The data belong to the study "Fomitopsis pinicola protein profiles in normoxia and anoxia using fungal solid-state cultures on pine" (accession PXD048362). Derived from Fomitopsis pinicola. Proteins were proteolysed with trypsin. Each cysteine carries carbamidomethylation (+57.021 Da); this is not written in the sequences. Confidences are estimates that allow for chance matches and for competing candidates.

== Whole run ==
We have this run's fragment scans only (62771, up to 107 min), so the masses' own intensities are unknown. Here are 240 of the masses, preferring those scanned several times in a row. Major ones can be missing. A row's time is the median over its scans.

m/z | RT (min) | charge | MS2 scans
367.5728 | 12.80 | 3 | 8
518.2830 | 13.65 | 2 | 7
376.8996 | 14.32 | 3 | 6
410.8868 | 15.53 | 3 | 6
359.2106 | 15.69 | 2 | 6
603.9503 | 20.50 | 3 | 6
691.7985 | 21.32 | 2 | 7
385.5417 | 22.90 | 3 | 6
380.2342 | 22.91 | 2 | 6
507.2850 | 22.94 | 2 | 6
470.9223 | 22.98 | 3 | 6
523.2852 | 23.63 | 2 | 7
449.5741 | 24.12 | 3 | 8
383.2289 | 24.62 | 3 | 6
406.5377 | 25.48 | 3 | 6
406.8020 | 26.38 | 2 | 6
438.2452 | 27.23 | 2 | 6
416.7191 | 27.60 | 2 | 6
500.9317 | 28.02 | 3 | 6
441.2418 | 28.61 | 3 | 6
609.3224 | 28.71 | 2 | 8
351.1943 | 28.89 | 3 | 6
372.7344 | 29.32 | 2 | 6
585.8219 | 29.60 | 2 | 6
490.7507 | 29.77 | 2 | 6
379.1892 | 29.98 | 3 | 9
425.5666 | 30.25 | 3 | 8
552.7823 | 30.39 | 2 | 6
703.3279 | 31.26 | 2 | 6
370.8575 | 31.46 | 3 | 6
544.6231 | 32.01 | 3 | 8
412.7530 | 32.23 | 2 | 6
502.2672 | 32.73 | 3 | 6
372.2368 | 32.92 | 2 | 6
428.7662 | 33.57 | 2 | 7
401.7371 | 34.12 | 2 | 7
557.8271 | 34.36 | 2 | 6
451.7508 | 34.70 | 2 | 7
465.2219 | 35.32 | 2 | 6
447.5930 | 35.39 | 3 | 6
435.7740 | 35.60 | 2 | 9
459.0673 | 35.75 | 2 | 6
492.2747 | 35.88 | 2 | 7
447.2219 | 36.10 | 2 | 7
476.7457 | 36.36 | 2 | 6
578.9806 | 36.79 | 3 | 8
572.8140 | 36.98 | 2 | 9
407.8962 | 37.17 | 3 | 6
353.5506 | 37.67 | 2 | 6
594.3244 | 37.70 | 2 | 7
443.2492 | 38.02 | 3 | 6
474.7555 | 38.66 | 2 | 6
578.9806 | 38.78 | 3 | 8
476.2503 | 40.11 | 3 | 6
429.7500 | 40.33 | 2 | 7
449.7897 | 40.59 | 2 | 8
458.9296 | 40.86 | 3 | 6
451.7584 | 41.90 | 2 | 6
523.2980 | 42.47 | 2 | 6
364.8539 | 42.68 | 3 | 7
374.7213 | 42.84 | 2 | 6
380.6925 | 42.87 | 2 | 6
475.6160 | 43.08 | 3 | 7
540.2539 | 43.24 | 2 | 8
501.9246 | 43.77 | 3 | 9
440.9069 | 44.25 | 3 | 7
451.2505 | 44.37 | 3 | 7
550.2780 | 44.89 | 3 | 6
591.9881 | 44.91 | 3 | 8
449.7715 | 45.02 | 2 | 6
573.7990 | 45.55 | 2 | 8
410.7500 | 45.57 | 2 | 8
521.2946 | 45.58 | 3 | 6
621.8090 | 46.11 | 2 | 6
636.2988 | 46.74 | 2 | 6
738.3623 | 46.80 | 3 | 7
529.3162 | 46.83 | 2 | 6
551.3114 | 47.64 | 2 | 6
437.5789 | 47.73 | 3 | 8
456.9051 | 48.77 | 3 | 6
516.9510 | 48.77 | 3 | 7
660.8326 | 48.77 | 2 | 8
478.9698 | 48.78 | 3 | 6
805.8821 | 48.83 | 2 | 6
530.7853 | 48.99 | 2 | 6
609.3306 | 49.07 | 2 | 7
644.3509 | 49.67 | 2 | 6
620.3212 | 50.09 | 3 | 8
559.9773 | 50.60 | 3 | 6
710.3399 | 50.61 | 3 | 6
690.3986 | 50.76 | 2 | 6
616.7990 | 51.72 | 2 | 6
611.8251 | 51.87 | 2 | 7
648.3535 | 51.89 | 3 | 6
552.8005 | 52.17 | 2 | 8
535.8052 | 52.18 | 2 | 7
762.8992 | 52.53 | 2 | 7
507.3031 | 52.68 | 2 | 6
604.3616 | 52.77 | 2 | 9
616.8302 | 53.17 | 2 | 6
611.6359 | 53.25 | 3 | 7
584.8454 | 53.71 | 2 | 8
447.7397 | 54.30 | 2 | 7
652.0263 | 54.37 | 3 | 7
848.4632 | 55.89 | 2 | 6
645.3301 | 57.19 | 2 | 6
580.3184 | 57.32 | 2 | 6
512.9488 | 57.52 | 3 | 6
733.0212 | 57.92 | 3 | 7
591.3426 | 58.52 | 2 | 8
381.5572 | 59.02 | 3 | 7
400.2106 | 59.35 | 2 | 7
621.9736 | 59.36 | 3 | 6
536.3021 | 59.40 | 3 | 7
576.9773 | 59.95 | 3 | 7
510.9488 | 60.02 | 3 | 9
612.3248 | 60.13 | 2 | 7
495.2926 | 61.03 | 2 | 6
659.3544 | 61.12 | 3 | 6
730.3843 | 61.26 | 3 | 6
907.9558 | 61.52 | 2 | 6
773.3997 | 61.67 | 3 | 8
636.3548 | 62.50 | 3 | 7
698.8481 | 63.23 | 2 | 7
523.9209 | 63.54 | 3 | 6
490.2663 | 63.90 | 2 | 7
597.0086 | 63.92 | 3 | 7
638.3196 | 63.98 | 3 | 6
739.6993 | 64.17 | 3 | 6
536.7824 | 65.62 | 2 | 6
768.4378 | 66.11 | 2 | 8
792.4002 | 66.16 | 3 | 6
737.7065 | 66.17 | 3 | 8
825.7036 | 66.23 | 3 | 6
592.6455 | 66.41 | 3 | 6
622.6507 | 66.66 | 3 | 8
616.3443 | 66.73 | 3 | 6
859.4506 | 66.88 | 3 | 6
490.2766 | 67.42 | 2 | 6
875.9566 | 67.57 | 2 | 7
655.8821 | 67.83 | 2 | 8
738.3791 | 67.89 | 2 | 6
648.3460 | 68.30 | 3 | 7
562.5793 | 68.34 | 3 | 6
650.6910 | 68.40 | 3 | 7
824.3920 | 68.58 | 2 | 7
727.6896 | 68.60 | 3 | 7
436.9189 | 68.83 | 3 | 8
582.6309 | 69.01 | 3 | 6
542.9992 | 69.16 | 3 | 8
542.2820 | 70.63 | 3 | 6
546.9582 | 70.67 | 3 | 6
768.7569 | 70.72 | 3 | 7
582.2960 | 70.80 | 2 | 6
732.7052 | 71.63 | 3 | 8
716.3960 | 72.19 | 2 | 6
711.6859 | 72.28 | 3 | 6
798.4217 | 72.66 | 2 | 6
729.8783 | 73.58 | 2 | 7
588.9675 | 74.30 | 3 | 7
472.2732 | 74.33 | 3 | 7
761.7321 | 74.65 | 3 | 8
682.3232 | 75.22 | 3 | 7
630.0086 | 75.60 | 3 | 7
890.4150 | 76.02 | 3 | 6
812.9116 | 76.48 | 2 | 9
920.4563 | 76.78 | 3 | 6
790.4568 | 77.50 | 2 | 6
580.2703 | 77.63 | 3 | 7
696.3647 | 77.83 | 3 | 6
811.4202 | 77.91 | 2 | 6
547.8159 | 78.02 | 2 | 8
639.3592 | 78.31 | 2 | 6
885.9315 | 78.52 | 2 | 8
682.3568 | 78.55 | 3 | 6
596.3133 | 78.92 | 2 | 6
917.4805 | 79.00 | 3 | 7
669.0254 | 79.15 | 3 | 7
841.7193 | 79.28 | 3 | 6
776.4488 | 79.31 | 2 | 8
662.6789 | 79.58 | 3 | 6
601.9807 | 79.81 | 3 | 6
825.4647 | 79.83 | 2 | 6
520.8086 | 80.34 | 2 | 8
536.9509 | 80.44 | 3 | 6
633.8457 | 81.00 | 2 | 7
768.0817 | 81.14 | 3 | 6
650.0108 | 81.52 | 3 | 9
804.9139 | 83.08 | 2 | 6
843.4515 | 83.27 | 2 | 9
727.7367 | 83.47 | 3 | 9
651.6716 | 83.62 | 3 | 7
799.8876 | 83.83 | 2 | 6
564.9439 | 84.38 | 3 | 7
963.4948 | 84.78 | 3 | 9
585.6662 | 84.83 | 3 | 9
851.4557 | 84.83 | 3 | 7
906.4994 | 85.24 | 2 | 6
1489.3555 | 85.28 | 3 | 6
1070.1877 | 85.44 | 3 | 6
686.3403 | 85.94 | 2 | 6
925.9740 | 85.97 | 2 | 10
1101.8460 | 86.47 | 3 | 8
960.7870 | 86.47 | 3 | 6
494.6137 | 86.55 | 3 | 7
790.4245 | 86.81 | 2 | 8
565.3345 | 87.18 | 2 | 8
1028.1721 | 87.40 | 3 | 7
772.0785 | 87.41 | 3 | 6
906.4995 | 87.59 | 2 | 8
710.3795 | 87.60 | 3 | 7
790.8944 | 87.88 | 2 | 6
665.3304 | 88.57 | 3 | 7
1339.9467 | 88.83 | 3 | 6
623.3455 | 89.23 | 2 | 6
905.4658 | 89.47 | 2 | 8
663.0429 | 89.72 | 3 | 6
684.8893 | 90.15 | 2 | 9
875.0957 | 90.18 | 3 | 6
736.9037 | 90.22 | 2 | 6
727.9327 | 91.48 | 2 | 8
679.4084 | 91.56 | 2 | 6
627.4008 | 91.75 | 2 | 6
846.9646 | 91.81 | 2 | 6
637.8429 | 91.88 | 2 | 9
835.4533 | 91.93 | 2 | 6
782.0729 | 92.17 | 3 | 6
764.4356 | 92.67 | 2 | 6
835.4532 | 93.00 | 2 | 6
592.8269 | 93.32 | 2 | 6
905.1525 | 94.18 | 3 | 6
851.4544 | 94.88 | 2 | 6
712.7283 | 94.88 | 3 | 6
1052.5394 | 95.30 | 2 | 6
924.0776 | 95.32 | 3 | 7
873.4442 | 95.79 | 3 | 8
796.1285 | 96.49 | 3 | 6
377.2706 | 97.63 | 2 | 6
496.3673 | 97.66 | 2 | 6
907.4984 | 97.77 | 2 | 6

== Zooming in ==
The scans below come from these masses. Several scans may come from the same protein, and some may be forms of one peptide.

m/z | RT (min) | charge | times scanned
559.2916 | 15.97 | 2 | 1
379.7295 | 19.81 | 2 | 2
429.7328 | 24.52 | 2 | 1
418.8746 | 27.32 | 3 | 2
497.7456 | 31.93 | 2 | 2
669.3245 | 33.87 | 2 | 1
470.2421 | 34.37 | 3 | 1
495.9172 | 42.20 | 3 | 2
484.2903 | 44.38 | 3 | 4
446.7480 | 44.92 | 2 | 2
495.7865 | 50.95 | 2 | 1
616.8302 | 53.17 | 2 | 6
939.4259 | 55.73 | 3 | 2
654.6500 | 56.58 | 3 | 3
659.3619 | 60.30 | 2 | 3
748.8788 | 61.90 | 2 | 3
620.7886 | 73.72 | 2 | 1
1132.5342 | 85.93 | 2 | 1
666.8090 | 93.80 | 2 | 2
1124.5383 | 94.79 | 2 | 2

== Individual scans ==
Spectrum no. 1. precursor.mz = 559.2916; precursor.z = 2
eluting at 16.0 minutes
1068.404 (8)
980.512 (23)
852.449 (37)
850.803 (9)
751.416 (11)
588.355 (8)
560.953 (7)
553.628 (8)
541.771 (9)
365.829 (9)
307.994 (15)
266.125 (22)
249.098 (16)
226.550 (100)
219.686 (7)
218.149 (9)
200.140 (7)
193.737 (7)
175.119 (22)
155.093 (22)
Peak assignments: [(175.119, "y_1 +R"), (588.355, "y_5"), (751.416, "y_6 +Y"), (852.449, "y_7 +T"), (980.512, "y_8 +Q"), (266.125, "b_2 +HQ"), (249.098, "b_2-17")]
Ranked matches:
#1 HQTYVNVTR (prob. 99%)

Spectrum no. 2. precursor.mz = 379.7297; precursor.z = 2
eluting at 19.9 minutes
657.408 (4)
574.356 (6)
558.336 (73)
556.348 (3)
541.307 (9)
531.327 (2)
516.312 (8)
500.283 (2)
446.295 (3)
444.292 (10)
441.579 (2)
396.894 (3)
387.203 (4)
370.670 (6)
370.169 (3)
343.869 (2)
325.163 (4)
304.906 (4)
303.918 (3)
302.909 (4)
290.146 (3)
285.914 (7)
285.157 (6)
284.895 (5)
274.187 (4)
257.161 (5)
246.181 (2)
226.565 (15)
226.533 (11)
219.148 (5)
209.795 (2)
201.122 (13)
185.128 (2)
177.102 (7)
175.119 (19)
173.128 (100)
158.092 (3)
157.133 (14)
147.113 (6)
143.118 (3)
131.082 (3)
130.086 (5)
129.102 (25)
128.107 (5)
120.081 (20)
Peak assignments: [(175.119, "y_1 +R"), (274.187, "y_2 +V"), (444.292, "y_4 +GL"), (558.336, "y_5 +N"), (657.408, "y_6 +V"), (201.122, "b_2 +TV"), (158.092, "y_1-17"), (257.161, "y_2-17"), (541.307, "y_5-17"), (173.128, "a_2"), (285.157, "int NGL")]
Ranked matches:
#1 TVNGLVR (prob. 98%)

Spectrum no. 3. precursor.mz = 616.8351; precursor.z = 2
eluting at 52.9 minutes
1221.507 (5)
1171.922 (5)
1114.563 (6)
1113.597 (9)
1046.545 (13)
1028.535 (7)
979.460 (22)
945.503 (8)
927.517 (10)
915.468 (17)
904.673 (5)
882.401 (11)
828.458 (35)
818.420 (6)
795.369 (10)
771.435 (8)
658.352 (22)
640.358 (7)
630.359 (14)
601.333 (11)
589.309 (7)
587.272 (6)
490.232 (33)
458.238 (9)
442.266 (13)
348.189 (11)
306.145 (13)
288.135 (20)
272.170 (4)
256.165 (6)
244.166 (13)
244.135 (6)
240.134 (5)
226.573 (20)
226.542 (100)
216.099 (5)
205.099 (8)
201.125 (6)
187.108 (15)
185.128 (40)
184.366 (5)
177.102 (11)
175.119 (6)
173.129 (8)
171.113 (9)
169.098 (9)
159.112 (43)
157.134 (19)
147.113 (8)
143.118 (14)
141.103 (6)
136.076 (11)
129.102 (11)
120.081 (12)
Peak assignments: [(147.113, "y_1 +K"), (348.189, "y_4 +GSG"), (601.333, "y_7 +GPV"), (658.352, "y_8 +G"), (771.435, "y_9 +I"), (828.458, "y_10 +G"), (927.517, "y_11 +V"), (205.099, "b_2 +GF"), (306.145, "b_3 +T"), (129.102, "y_1-18"), (187.108, "y_2-17"), (288.135, "b_3-18"), (177.102, "a_2"), (120.081, "F immonium")]
Ranked matches:
#1 GFTVGIGGPVGSGK (prob. 99%)

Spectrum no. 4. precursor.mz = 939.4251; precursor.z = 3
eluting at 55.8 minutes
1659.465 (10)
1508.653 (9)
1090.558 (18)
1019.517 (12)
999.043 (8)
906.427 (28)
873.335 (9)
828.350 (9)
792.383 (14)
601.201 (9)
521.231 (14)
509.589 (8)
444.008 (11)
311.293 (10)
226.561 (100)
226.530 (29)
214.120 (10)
Peak assignments: [(521.231, "y_5"), (792.383, "y_8 +SAI"), (906.427, "y_9 +N"), (1019.517, "y_10 +I"), (1090.558, "y_11 +A"), (214.120, "b_2 +NV"), (828.350, "b_16^2+")]
Ranked matches:
#1 NVM(+15.99)DYGAKGDGVTDDTAAINSAISDGSR (prob. 90%)

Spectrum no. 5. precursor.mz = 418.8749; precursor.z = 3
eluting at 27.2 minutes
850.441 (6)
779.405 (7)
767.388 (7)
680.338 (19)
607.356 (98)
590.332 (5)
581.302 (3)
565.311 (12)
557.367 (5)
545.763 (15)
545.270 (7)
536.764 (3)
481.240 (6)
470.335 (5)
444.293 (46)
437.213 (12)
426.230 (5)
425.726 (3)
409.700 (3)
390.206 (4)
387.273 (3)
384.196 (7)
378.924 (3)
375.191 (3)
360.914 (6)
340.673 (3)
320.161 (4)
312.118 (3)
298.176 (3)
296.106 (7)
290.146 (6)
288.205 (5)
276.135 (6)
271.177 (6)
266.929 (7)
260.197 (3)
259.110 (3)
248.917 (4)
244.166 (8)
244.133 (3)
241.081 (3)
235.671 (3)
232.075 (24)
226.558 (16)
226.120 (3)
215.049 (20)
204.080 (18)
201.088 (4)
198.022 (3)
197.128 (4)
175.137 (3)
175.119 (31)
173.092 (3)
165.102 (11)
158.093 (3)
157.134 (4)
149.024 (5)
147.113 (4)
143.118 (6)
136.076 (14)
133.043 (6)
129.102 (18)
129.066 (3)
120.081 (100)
Peak assignments: [(175.119, "y_1 +R"), (290.146, "y_2 +D"), (437.213, "y_3 +F"), (565.311, "y_4 +K"), (680.338, "y_5 +D"), (340.673, "y_5^2+"), (779.405, "y_6 +V"), (390.206, "y_6^2+"), (850.441, "y_7 +A"), (425.726, "y_7^2+"), (276.135, "b_2 +FQ"), (158.093, "y_1-17"), (481.240, "y_8-18^2+"), (545.270, "y_9-18^2+"), (545.763, "y_9-17^2+"), (259.110, "b_2-17"), (120.081, "F immonium")]
Ranked matches:
#1 FQEAVDKFDR (prob. 99%)

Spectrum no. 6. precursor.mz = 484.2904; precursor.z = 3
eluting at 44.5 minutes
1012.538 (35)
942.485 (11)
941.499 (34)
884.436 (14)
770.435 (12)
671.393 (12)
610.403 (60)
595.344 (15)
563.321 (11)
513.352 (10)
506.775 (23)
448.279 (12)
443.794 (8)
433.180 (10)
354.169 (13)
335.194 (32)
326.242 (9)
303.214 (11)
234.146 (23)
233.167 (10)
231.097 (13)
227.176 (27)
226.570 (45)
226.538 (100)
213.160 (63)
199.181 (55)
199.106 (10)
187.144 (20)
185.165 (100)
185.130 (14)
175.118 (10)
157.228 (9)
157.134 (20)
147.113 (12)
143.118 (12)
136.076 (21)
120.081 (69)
Peak assignments: [(147.113, "y_1 +K"), (303.214, "y_2 +R"), (513.352, "y_4 +PL"), (610.403, "y_5 +P"), (770.435, "y_6 +C"), (941.499, "y_8 +GN"), (1012.538, "y_9 +A"), (506.775, "y_9^2+"), (213.160, "b_2 +LV"), (326.242, "b_3 +L"), (185.165, "a_2")]
Ranked matches:
#1 LVLIAGNCPPLRK (prob. 99%)

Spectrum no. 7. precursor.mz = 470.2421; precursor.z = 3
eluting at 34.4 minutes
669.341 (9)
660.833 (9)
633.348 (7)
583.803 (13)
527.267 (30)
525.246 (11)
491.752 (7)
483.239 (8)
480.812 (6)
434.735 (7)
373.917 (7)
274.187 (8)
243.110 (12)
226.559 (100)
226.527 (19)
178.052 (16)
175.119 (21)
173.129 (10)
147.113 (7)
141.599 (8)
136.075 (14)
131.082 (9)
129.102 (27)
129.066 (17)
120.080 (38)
Peak assignments: [(175.119, "y_1 +R"), (434.735, "y_7^2+"), (491.752, "y_8^2+ +N"), (527.267, "y_9^2+ +A"), (583.803, "y_10^2+ +L"), (669.341, "y_12^2+ +GN"), (129.066, "b_2 +AG"), (243.110, "b_3 +N"), (633.348, "y_5-17"), (483.239, "y_8-17^2+"), (660.833, "y_12-17^2+"), (120.080, "F immonium")]
Ranked matches:
#1 AGNLANSMATFRR (prob. 99%)

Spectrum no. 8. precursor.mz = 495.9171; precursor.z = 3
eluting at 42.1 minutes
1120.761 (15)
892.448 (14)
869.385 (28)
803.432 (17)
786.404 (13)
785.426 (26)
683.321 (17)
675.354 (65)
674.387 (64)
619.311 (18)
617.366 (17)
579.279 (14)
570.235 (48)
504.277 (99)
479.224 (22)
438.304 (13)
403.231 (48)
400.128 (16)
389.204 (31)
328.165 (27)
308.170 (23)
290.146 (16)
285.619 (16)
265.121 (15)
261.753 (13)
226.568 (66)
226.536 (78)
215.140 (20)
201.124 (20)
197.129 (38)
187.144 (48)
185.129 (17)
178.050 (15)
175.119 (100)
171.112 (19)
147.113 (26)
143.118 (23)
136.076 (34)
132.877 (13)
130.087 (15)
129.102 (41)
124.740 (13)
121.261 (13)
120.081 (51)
Peak assignments: [(175.119, "y_1 +R"), (290.146, "y_2 +D"), (403.231, "y_3 +L"), (504.277, "y_4 +T"), (617.366, "y_5 +L"), (674.387, "y_6 +G"), (803.432, "y_7 +E"), (171.112, "b_2 +VA"), (308.170, "b_3 +H"), (570.235, "b_5 +M(+15.99)D"), (285.619, "b_5^2+"), (683.321, "b_6 +I"), (869.385, "b_8 +EG"), (785.426, "y_7-18"), (786.404, "y_7-17"), (143.118, "a_2"), (187.144, "int LT-28"), (197.129, "int LT-18"), (215.140, "int LT"), (400.128, "int HM(+15.99)D")]
Ranked matches:
#1 VAHM(+15.99)DIEGLTLDR (prob. 99%)

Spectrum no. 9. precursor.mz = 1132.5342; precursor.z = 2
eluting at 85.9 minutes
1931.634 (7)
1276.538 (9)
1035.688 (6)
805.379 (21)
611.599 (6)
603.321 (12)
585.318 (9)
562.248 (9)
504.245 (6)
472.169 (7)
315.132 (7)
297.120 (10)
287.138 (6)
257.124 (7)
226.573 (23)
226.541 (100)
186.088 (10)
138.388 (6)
Peak assignments: [(562.248, "y_6"), (504.245, "b_5"), (603.321, "b_6 +V"), (805.379, "b_8 +SD"), (1276.538, "b_13"), (287.138, "y_3-18"), (257.124, "int GQA"), (297.120, "int EGQ-18"), (315.132, "int EGQ"), (472.169, "int PGDSD")]
Ranked matches:
#1 VGVM(+15.99)TVSDPGDSDLLTVAEGQAS (prob. 60%)

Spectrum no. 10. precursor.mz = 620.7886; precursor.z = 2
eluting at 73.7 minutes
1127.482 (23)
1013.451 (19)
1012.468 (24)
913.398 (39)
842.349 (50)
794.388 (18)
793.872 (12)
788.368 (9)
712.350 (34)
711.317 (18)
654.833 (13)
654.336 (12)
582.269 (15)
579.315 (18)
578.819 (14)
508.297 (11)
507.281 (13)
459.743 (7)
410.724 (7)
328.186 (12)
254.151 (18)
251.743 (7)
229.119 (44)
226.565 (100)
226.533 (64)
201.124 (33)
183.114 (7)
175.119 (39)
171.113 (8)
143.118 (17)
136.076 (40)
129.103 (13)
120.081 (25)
Peak assignments: [(175.119, "y_1 +R"), (582.269, "y_4 +MFE"), (711.317, "y_5 +E"), (842.349, "y_6 +M"), (913.398, "y_7 +A"), (1012.468, "y_8 +V"), (1127.482, "y_9 +D"), (229.119, "b_2 +ID"), (328.186, "b_3 +V"), (201.124, "a_2"), (143.118, "int VA-28"), (171.113, "int VA"), (120.081, "F immonium")]
Ranked matches:
#1 IDVAMEMFER (prob. 99%)

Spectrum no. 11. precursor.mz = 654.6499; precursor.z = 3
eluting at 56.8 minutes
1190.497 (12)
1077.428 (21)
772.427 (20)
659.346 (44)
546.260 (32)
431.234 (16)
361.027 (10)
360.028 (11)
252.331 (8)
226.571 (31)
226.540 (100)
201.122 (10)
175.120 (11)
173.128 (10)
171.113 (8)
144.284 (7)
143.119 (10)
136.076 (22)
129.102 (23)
Peak assignments: [(175.120, "y_1 +R"), (431.234, "y_3 +QQ"), (546.260, "y_4 +D"), (659.346, "y_5 +L"), (772.427, "y_6 +L"), (1077.428, "b_9"), (1190.497, "b_10 +L"), (136.076, "Y immonium")]
Ranked matches:
#1 SEPHNYYGELLLDQQR (prob. 90%)

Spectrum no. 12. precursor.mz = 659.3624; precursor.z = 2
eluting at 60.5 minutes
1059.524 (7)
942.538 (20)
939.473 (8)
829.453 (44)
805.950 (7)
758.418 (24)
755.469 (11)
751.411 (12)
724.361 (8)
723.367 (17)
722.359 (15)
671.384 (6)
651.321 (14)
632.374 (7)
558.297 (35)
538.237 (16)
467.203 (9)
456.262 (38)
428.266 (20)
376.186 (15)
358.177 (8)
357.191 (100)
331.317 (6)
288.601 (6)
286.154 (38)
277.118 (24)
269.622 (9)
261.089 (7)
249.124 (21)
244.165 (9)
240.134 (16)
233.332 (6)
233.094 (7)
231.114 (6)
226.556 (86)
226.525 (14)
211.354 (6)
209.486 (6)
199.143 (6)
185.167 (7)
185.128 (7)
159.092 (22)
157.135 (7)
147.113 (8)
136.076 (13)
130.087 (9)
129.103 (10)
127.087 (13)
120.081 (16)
Peak assignments: [(558.297, "y_5"), (671.384, "y_6 +I"), (758.418, "y_7 +S"), (829.453, "y_8 +A"), (942.538, "y_9 +I"), (277.118, "b_2 +EF"), (376.186, "b_3 +V"), (286.154, "y_2-17"), (358.177, "b_3-18"), (249.124, "a_2"), (120.081, "F immonium")]
Ranked matches:
#1 EFVIASIPASQR (prob. 99%)

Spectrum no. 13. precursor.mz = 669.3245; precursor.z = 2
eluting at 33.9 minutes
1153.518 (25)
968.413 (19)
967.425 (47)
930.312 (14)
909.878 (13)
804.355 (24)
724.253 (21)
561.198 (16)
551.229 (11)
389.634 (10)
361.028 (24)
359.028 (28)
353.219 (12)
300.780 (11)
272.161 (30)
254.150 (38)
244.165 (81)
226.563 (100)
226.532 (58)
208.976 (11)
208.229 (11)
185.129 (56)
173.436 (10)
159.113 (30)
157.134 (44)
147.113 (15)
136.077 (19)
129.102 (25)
Peak assignments: [(147.113, "y_1 +K"), (244.165, "y_2 +P"), (804.355, "y_7"), (967.425, "y_8 +Y"), (1153.518, "y_10 +SV"), (185.129, "b_2 +IA"), (272.161, "b_3 +S"), (129.102, "y_1-18"), (254.150, "b_3-18"), (353.219, "b_4-18"), (157.134, "a_2"), (136.077, "Y immonium")]
Ranked matches:
#1 IASVYMEQGDPK (prob. 99%)

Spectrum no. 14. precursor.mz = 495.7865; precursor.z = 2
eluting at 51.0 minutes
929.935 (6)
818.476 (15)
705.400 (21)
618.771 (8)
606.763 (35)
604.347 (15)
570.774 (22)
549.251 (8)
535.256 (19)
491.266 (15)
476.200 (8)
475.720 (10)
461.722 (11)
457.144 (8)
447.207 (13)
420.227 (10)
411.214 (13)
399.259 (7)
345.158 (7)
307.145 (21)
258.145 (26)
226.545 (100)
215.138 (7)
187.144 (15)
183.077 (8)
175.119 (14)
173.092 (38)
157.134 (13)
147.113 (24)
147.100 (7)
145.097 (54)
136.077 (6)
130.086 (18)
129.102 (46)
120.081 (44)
Peak assignments: [(147.113, "y_1 +K"), (307.145, "y_2 +C"), (420.227, "y_3 +L"), (491.266, "y_4 +A"), (604.347, "y_5 +L"), (705.400, "y_6 +T"), (818.476, "y_7 +L"), (173.092, "b_2 +TA"), (129.102, "y_1-18"), (130.086, "y_1-17"), (145.097, "a_2"), (345.158, "int ALC"), (399.259, "int ALTL")]
Ranked matches:
#1 TALTLALCK (prob. 99%)

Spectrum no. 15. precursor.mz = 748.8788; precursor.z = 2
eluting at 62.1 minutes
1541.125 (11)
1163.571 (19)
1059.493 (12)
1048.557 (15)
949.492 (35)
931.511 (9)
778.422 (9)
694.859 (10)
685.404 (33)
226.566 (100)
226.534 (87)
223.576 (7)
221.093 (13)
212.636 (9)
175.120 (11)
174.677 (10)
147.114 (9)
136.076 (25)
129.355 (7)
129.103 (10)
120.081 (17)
Peak assignments: [(175.120, "y_1 +R"), (778.422, "y_6"), (949.492, "y_8 +GN"), (1048.557, "y_9 +V"), (1163.571, "y_10 +D"), (221.093, "b_2 +YG"), (120.081, "F immonium"), (136.076, "Y immonium")]
Ranked matches:
#1 YGLDVGNQQFTVR (prob. 99%)

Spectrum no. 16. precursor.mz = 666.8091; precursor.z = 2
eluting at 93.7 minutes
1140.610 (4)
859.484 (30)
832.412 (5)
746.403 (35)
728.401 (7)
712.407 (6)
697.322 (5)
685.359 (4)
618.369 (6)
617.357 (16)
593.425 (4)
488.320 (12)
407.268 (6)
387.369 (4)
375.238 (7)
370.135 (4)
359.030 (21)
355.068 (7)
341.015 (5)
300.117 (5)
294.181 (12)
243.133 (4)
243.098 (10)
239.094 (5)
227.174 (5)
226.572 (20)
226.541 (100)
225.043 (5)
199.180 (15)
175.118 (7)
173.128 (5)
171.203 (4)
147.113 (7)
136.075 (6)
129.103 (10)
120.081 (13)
Peak assignments: [(147.113, "y_1 +K"), (294.181, "y_2 +F"), (407.268, "y_3 +L"), (685.359, "y_5 +DY"), (832.412, "y_6 +F"), (243.098, "b_2 +(+42.01)-AE"), (300.117, "b_3 +G"), (129.103, "y_1-18"), (120.081, "F immonium"), (136.075, "Y immonium")]
Ranked matches:
#1 (+42.01)-AEGSNFDYLFK (prob. 99%)
Looks chimeric with: LLQNKDVESILEELSIR, 3+, precursor 667.04. Ions: y_1 175.118, b_2 227.174, y_3 375.238, y_4 488.320, y_6 746.403, y_7 859.484

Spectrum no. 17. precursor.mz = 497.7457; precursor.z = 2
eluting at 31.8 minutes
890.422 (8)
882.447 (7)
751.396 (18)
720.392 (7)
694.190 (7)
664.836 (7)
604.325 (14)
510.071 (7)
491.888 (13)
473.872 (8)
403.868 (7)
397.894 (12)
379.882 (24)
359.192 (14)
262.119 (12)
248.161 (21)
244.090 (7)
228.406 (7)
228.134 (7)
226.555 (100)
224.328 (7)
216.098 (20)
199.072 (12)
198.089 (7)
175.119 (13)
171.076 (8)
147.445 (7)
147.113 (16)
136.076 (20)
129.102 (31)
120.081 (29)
Peak assignments: [(147.113, "y_1 +K"), (248.161, "y_2 +T"), (604.325, "y_5 +NLE"), (751.396, "y_6 +F"), (244.090, "b_2 +NE"), (129.102, "y_1-18"), (359.192, "y_3-18"), (216.098, "a_2"), (120.081, "F immonium")]
Ranked matches:
#1 NEFNLETK (prob. 95%)

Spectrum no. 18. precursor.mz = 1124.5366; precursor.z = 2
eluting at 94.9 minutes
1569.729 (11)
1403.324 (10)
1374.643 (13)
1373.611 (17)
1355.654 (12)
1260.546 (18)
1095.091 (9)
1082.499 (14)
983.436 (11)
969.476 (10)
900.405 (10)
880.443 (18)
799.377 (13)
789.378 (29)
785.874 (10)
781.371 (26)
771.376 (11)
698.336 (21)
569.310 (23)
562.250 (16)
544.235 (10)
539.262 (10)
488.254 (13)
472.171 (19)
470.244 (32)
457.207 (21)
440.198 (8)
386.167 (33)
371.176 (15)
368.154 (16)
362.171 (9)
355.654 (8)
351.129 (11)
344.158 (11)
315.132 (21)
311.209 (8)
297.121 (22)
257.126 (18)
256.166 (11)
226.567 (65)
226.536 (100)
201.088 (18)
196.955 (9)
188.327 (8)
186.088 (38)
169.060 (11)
Peak assignments: [(362.171, "y_4"), (562.250, "y_6 +AE"), (256.166, "b_3 +VGV"), (488.254, "b_5 +MT"), (789.378, "b_8 +VSD"), (1260.546, "b_13"), (1373.611, "b_14 +L"), (344.158, "y_4-18"), (544.235, "y_6-18"), (470.244, "b_5-18"), (569.310, "b_6-18"), (771.376, "b_8-18"), (1569.729, "b_16-18"), (257.126, "int GQA"), (297.121, "int EGQ-18"), (315.132, "int EGQ"), (386.167, "int AEGQ"), (472.171, "int PGDSD")]
Ranked matches:
#1 VGVMTVSDPGDSDLLTVAEGQAS (prob. 90%)

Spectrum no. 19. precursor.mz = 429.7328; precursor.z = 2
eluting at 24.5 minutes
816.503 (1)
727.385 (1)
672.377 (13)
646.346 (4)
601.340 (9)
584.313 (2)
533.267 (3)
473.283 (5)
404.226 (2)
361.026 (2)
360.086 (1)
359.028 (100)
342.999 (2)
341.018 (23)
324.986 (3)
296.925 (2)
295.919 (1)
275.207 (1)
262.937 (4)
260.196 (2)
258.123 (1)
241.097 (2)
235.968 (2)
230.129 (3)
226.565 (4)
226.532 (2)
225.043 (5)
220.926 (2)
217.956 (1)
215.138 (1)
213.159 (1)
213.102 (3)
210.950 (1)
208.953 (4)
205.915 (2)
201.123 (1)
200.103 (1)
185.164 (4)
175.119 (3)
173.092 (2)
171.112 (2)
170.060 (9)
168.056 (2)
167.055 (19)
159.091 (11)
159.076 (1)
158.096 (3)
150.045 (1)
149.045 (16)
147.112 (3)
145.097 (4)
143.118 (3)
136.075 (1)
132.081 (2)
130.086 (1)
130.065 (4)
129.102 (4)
Peak assignments: [(175.119, "y_1 +R"), (473.283, "y_4 +ANI"), (601.340, "y_5 +Q"), (672.377, "y_6 +A"), (258.123, "b_2 +WA"), (584.313, "y_5-17"), (230.129, "a_2"), (159.091, "W immonium")]
Ranked matches:
#1 WAQANIR (prob. 50%)
#2 WAQANLR (prob. 50%)

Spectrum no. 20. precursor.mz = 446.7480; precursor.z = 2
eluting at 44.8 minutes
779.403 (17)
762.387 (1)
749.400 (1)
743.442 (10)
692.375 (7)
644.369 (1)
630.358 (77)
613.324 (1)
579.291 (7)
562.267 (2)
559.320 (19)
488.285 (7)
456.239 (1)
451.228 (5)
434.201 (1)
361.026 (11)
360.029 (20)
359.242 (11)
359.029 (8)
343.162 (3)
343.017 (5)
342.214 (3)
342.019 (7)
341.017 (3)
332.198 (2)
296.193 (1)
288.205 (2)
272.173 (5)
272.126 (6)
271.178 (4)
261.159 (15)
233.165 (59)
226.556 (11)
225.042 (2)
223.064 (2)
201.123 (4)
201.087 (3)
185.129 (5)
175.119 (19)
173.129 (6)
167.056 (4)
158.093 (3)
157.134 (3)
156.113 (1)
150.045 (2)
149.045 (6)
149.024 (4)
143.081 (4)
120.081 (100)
Peak assignments: [(175.119, "y_1 +R"), (451.228, "y_3 +FE"), (579.291, "y_4 +Q"), (692.375, "y_5 +I"), (779.403, "y_6 +S"), (201.123, "b_2 +IS"), (158.093, "y_1-17"), (434.201, "y_3-17"), (562.267, "y_4-17"), (762.387, "y_6-17"), (296.193, "b_3-18"), (173.129, "a_2"), (120.081, "F immonium")]
Ranked matches:
#1 ISIQFER (prob. 85%)
Looks chimeric with: FLAAEALR, 2+, precursor 445.76. Ions: b_2 261.159, y_2 288.205, b_3 332.198, y_3 359.242, y_4 488.285, y_5 559.320, y_6 630.358, y_7 743.442

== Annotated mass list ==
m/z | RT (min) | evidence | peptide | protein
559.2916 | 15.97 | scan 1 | HQTYVNVTR | Ras-domain-containing protein (A0A165R2R7)
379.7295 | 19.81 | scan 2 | TVNGLVR | Argininosuccinate synthase (S8E7H7)
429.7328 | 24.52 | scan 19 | WAQANIR (I or L uncertain) | Argininosuccinate synthase (S8E7H7)
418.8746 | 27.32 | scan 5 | FQEAVDKFDR | Uncharacterized protein (S8DPV5)
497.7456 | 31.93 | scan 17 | NEFNLETK | Ras-domain-containing protein (A0A165R2R7)
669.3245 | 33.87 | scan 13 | IASVYMEQGDPK | Uncharacterized protein (S8DPV5)
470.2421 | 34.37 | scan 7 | AGNLANSMATFRR | Uncharacterized protein (S8DPV5)
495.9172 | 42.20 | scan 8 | VAHM(+15.99)DIEGLTLDR | Argininosuccinate synthase (S8E7H7)
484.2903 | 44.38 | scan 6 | LVLIAGNCPPLRK | Ribosomal protein eL8/eL30/eS12/Gadd45 domain-containing protein (S8E8F3)
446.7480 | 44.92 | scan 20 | ISIQFER | Argininosuccinate synthase (S8E7H7)
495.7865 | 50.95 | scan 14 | TALTLALCK | CobW/HypB/UreG nucleotide-binding domain-containing protein (S8E0C4)
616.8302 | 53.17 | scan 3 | GFTVGIGGPVGSGK | CobW/HypB/UreG nucleotide-binding domain-containing protein (S8E0C4)
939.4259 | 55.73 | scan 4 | NVM(+15.99)DYGAKGDGVTDDTAAINSAISDGSR | Rhamnogalacturonase A/B/Epimerase-like pectate lyase domain-containing protein (S8G2E8)
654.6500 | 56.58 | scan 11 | SEPHNYYGELLLDQQR | Uncharacterized protein (S8DPV5)
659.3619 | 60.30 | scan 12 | EFVIASIPASQR | Argininosuccinate synthase (S8E7H7)
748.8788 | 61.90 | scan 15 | YGLDVGNQQFTVR | Rhamnogalacturonase A/B/Epimerase-like pectate lyase domain-containing protein (S8G2E8)
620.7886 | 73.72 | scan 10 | IDVAMEMFER | Uncharacterized protein (S8DPV5)
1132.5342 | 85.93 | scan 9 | VGVM(+15.99)TVSDPGDSDLLTVAEGQAS (uncertain) | Ribosomal protein eL8/eL30/eS12/Gadd45 domain-containing protein (S8E8F3), if the peptide is right
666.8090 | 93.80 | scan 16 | (+42.01)-AEGSNFDYLFK | Ras-domain-containing protein (A0A165R2R7)
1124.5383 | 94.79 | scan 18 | VGVMTVSDPGDSDLLTVAEGQAS | Ribosomal protein eL8/eL30/eS12/Gadd45 domain-containing protein (S8E8F3)

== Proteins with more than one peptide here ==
- Scans 1, 16 and 17: 3 peptides of Ras-domain-containing protein (DAEQUDRAFT_725863, A0A165R2R7, Daedalea quercina). These scans cover residues 2-12, 33-40 and 95-103 of its 212 residues.
- Scans 2, 8, 12, 19 and 20: 5 peptides of Argininosuccinate synthase (FOMPIDRAFT_1023530, S8E7H7, Fomitopsis schrenkii). These scans cover residues 224-230, 293-305, 334-352 and 404-410 of its 426 residues.
- Scans 3 and 14: 2 peptides of CobW/HypB/UreG nucleotide-binding domain-containing protein (FOMPIDRAFT_1031339, S8E0C4, Fomitopsis schrenkii). These scans cover residues 68-90 of its 276 residues.
- Scans 4 and 15: 2 peptides of Rhamnogalacturonase A/B/Epimerase-like pectate lyase domain-containing protein (FOMPIDRAFT_38604, S8G2E8, Fomitopsis schrenkii). These scans cover residues 67-94 and 244-256 of its 782 residues.
- Scans 5, 7, 10, 11 and 13: 5 peptides of Uncharacterized protein (FOMPIDRAFT_50029, S8DPV5, Fomitopsis schrenkii). These scans cover residues 28-39, 108-120, 129-154 and 221-230 of its 936 residues.
- Scans 6 and 18: 2 peptides of Ribosomal protein eL8/eL30/eS12/Gadd45 domain-containing protein (FOMPIDRAFT_1162233, S8E8F3, Fomitopsis schrenkii). These scans cover residues 47-59 and 93-115 of its 115 residues. Scan 9 may belong here too.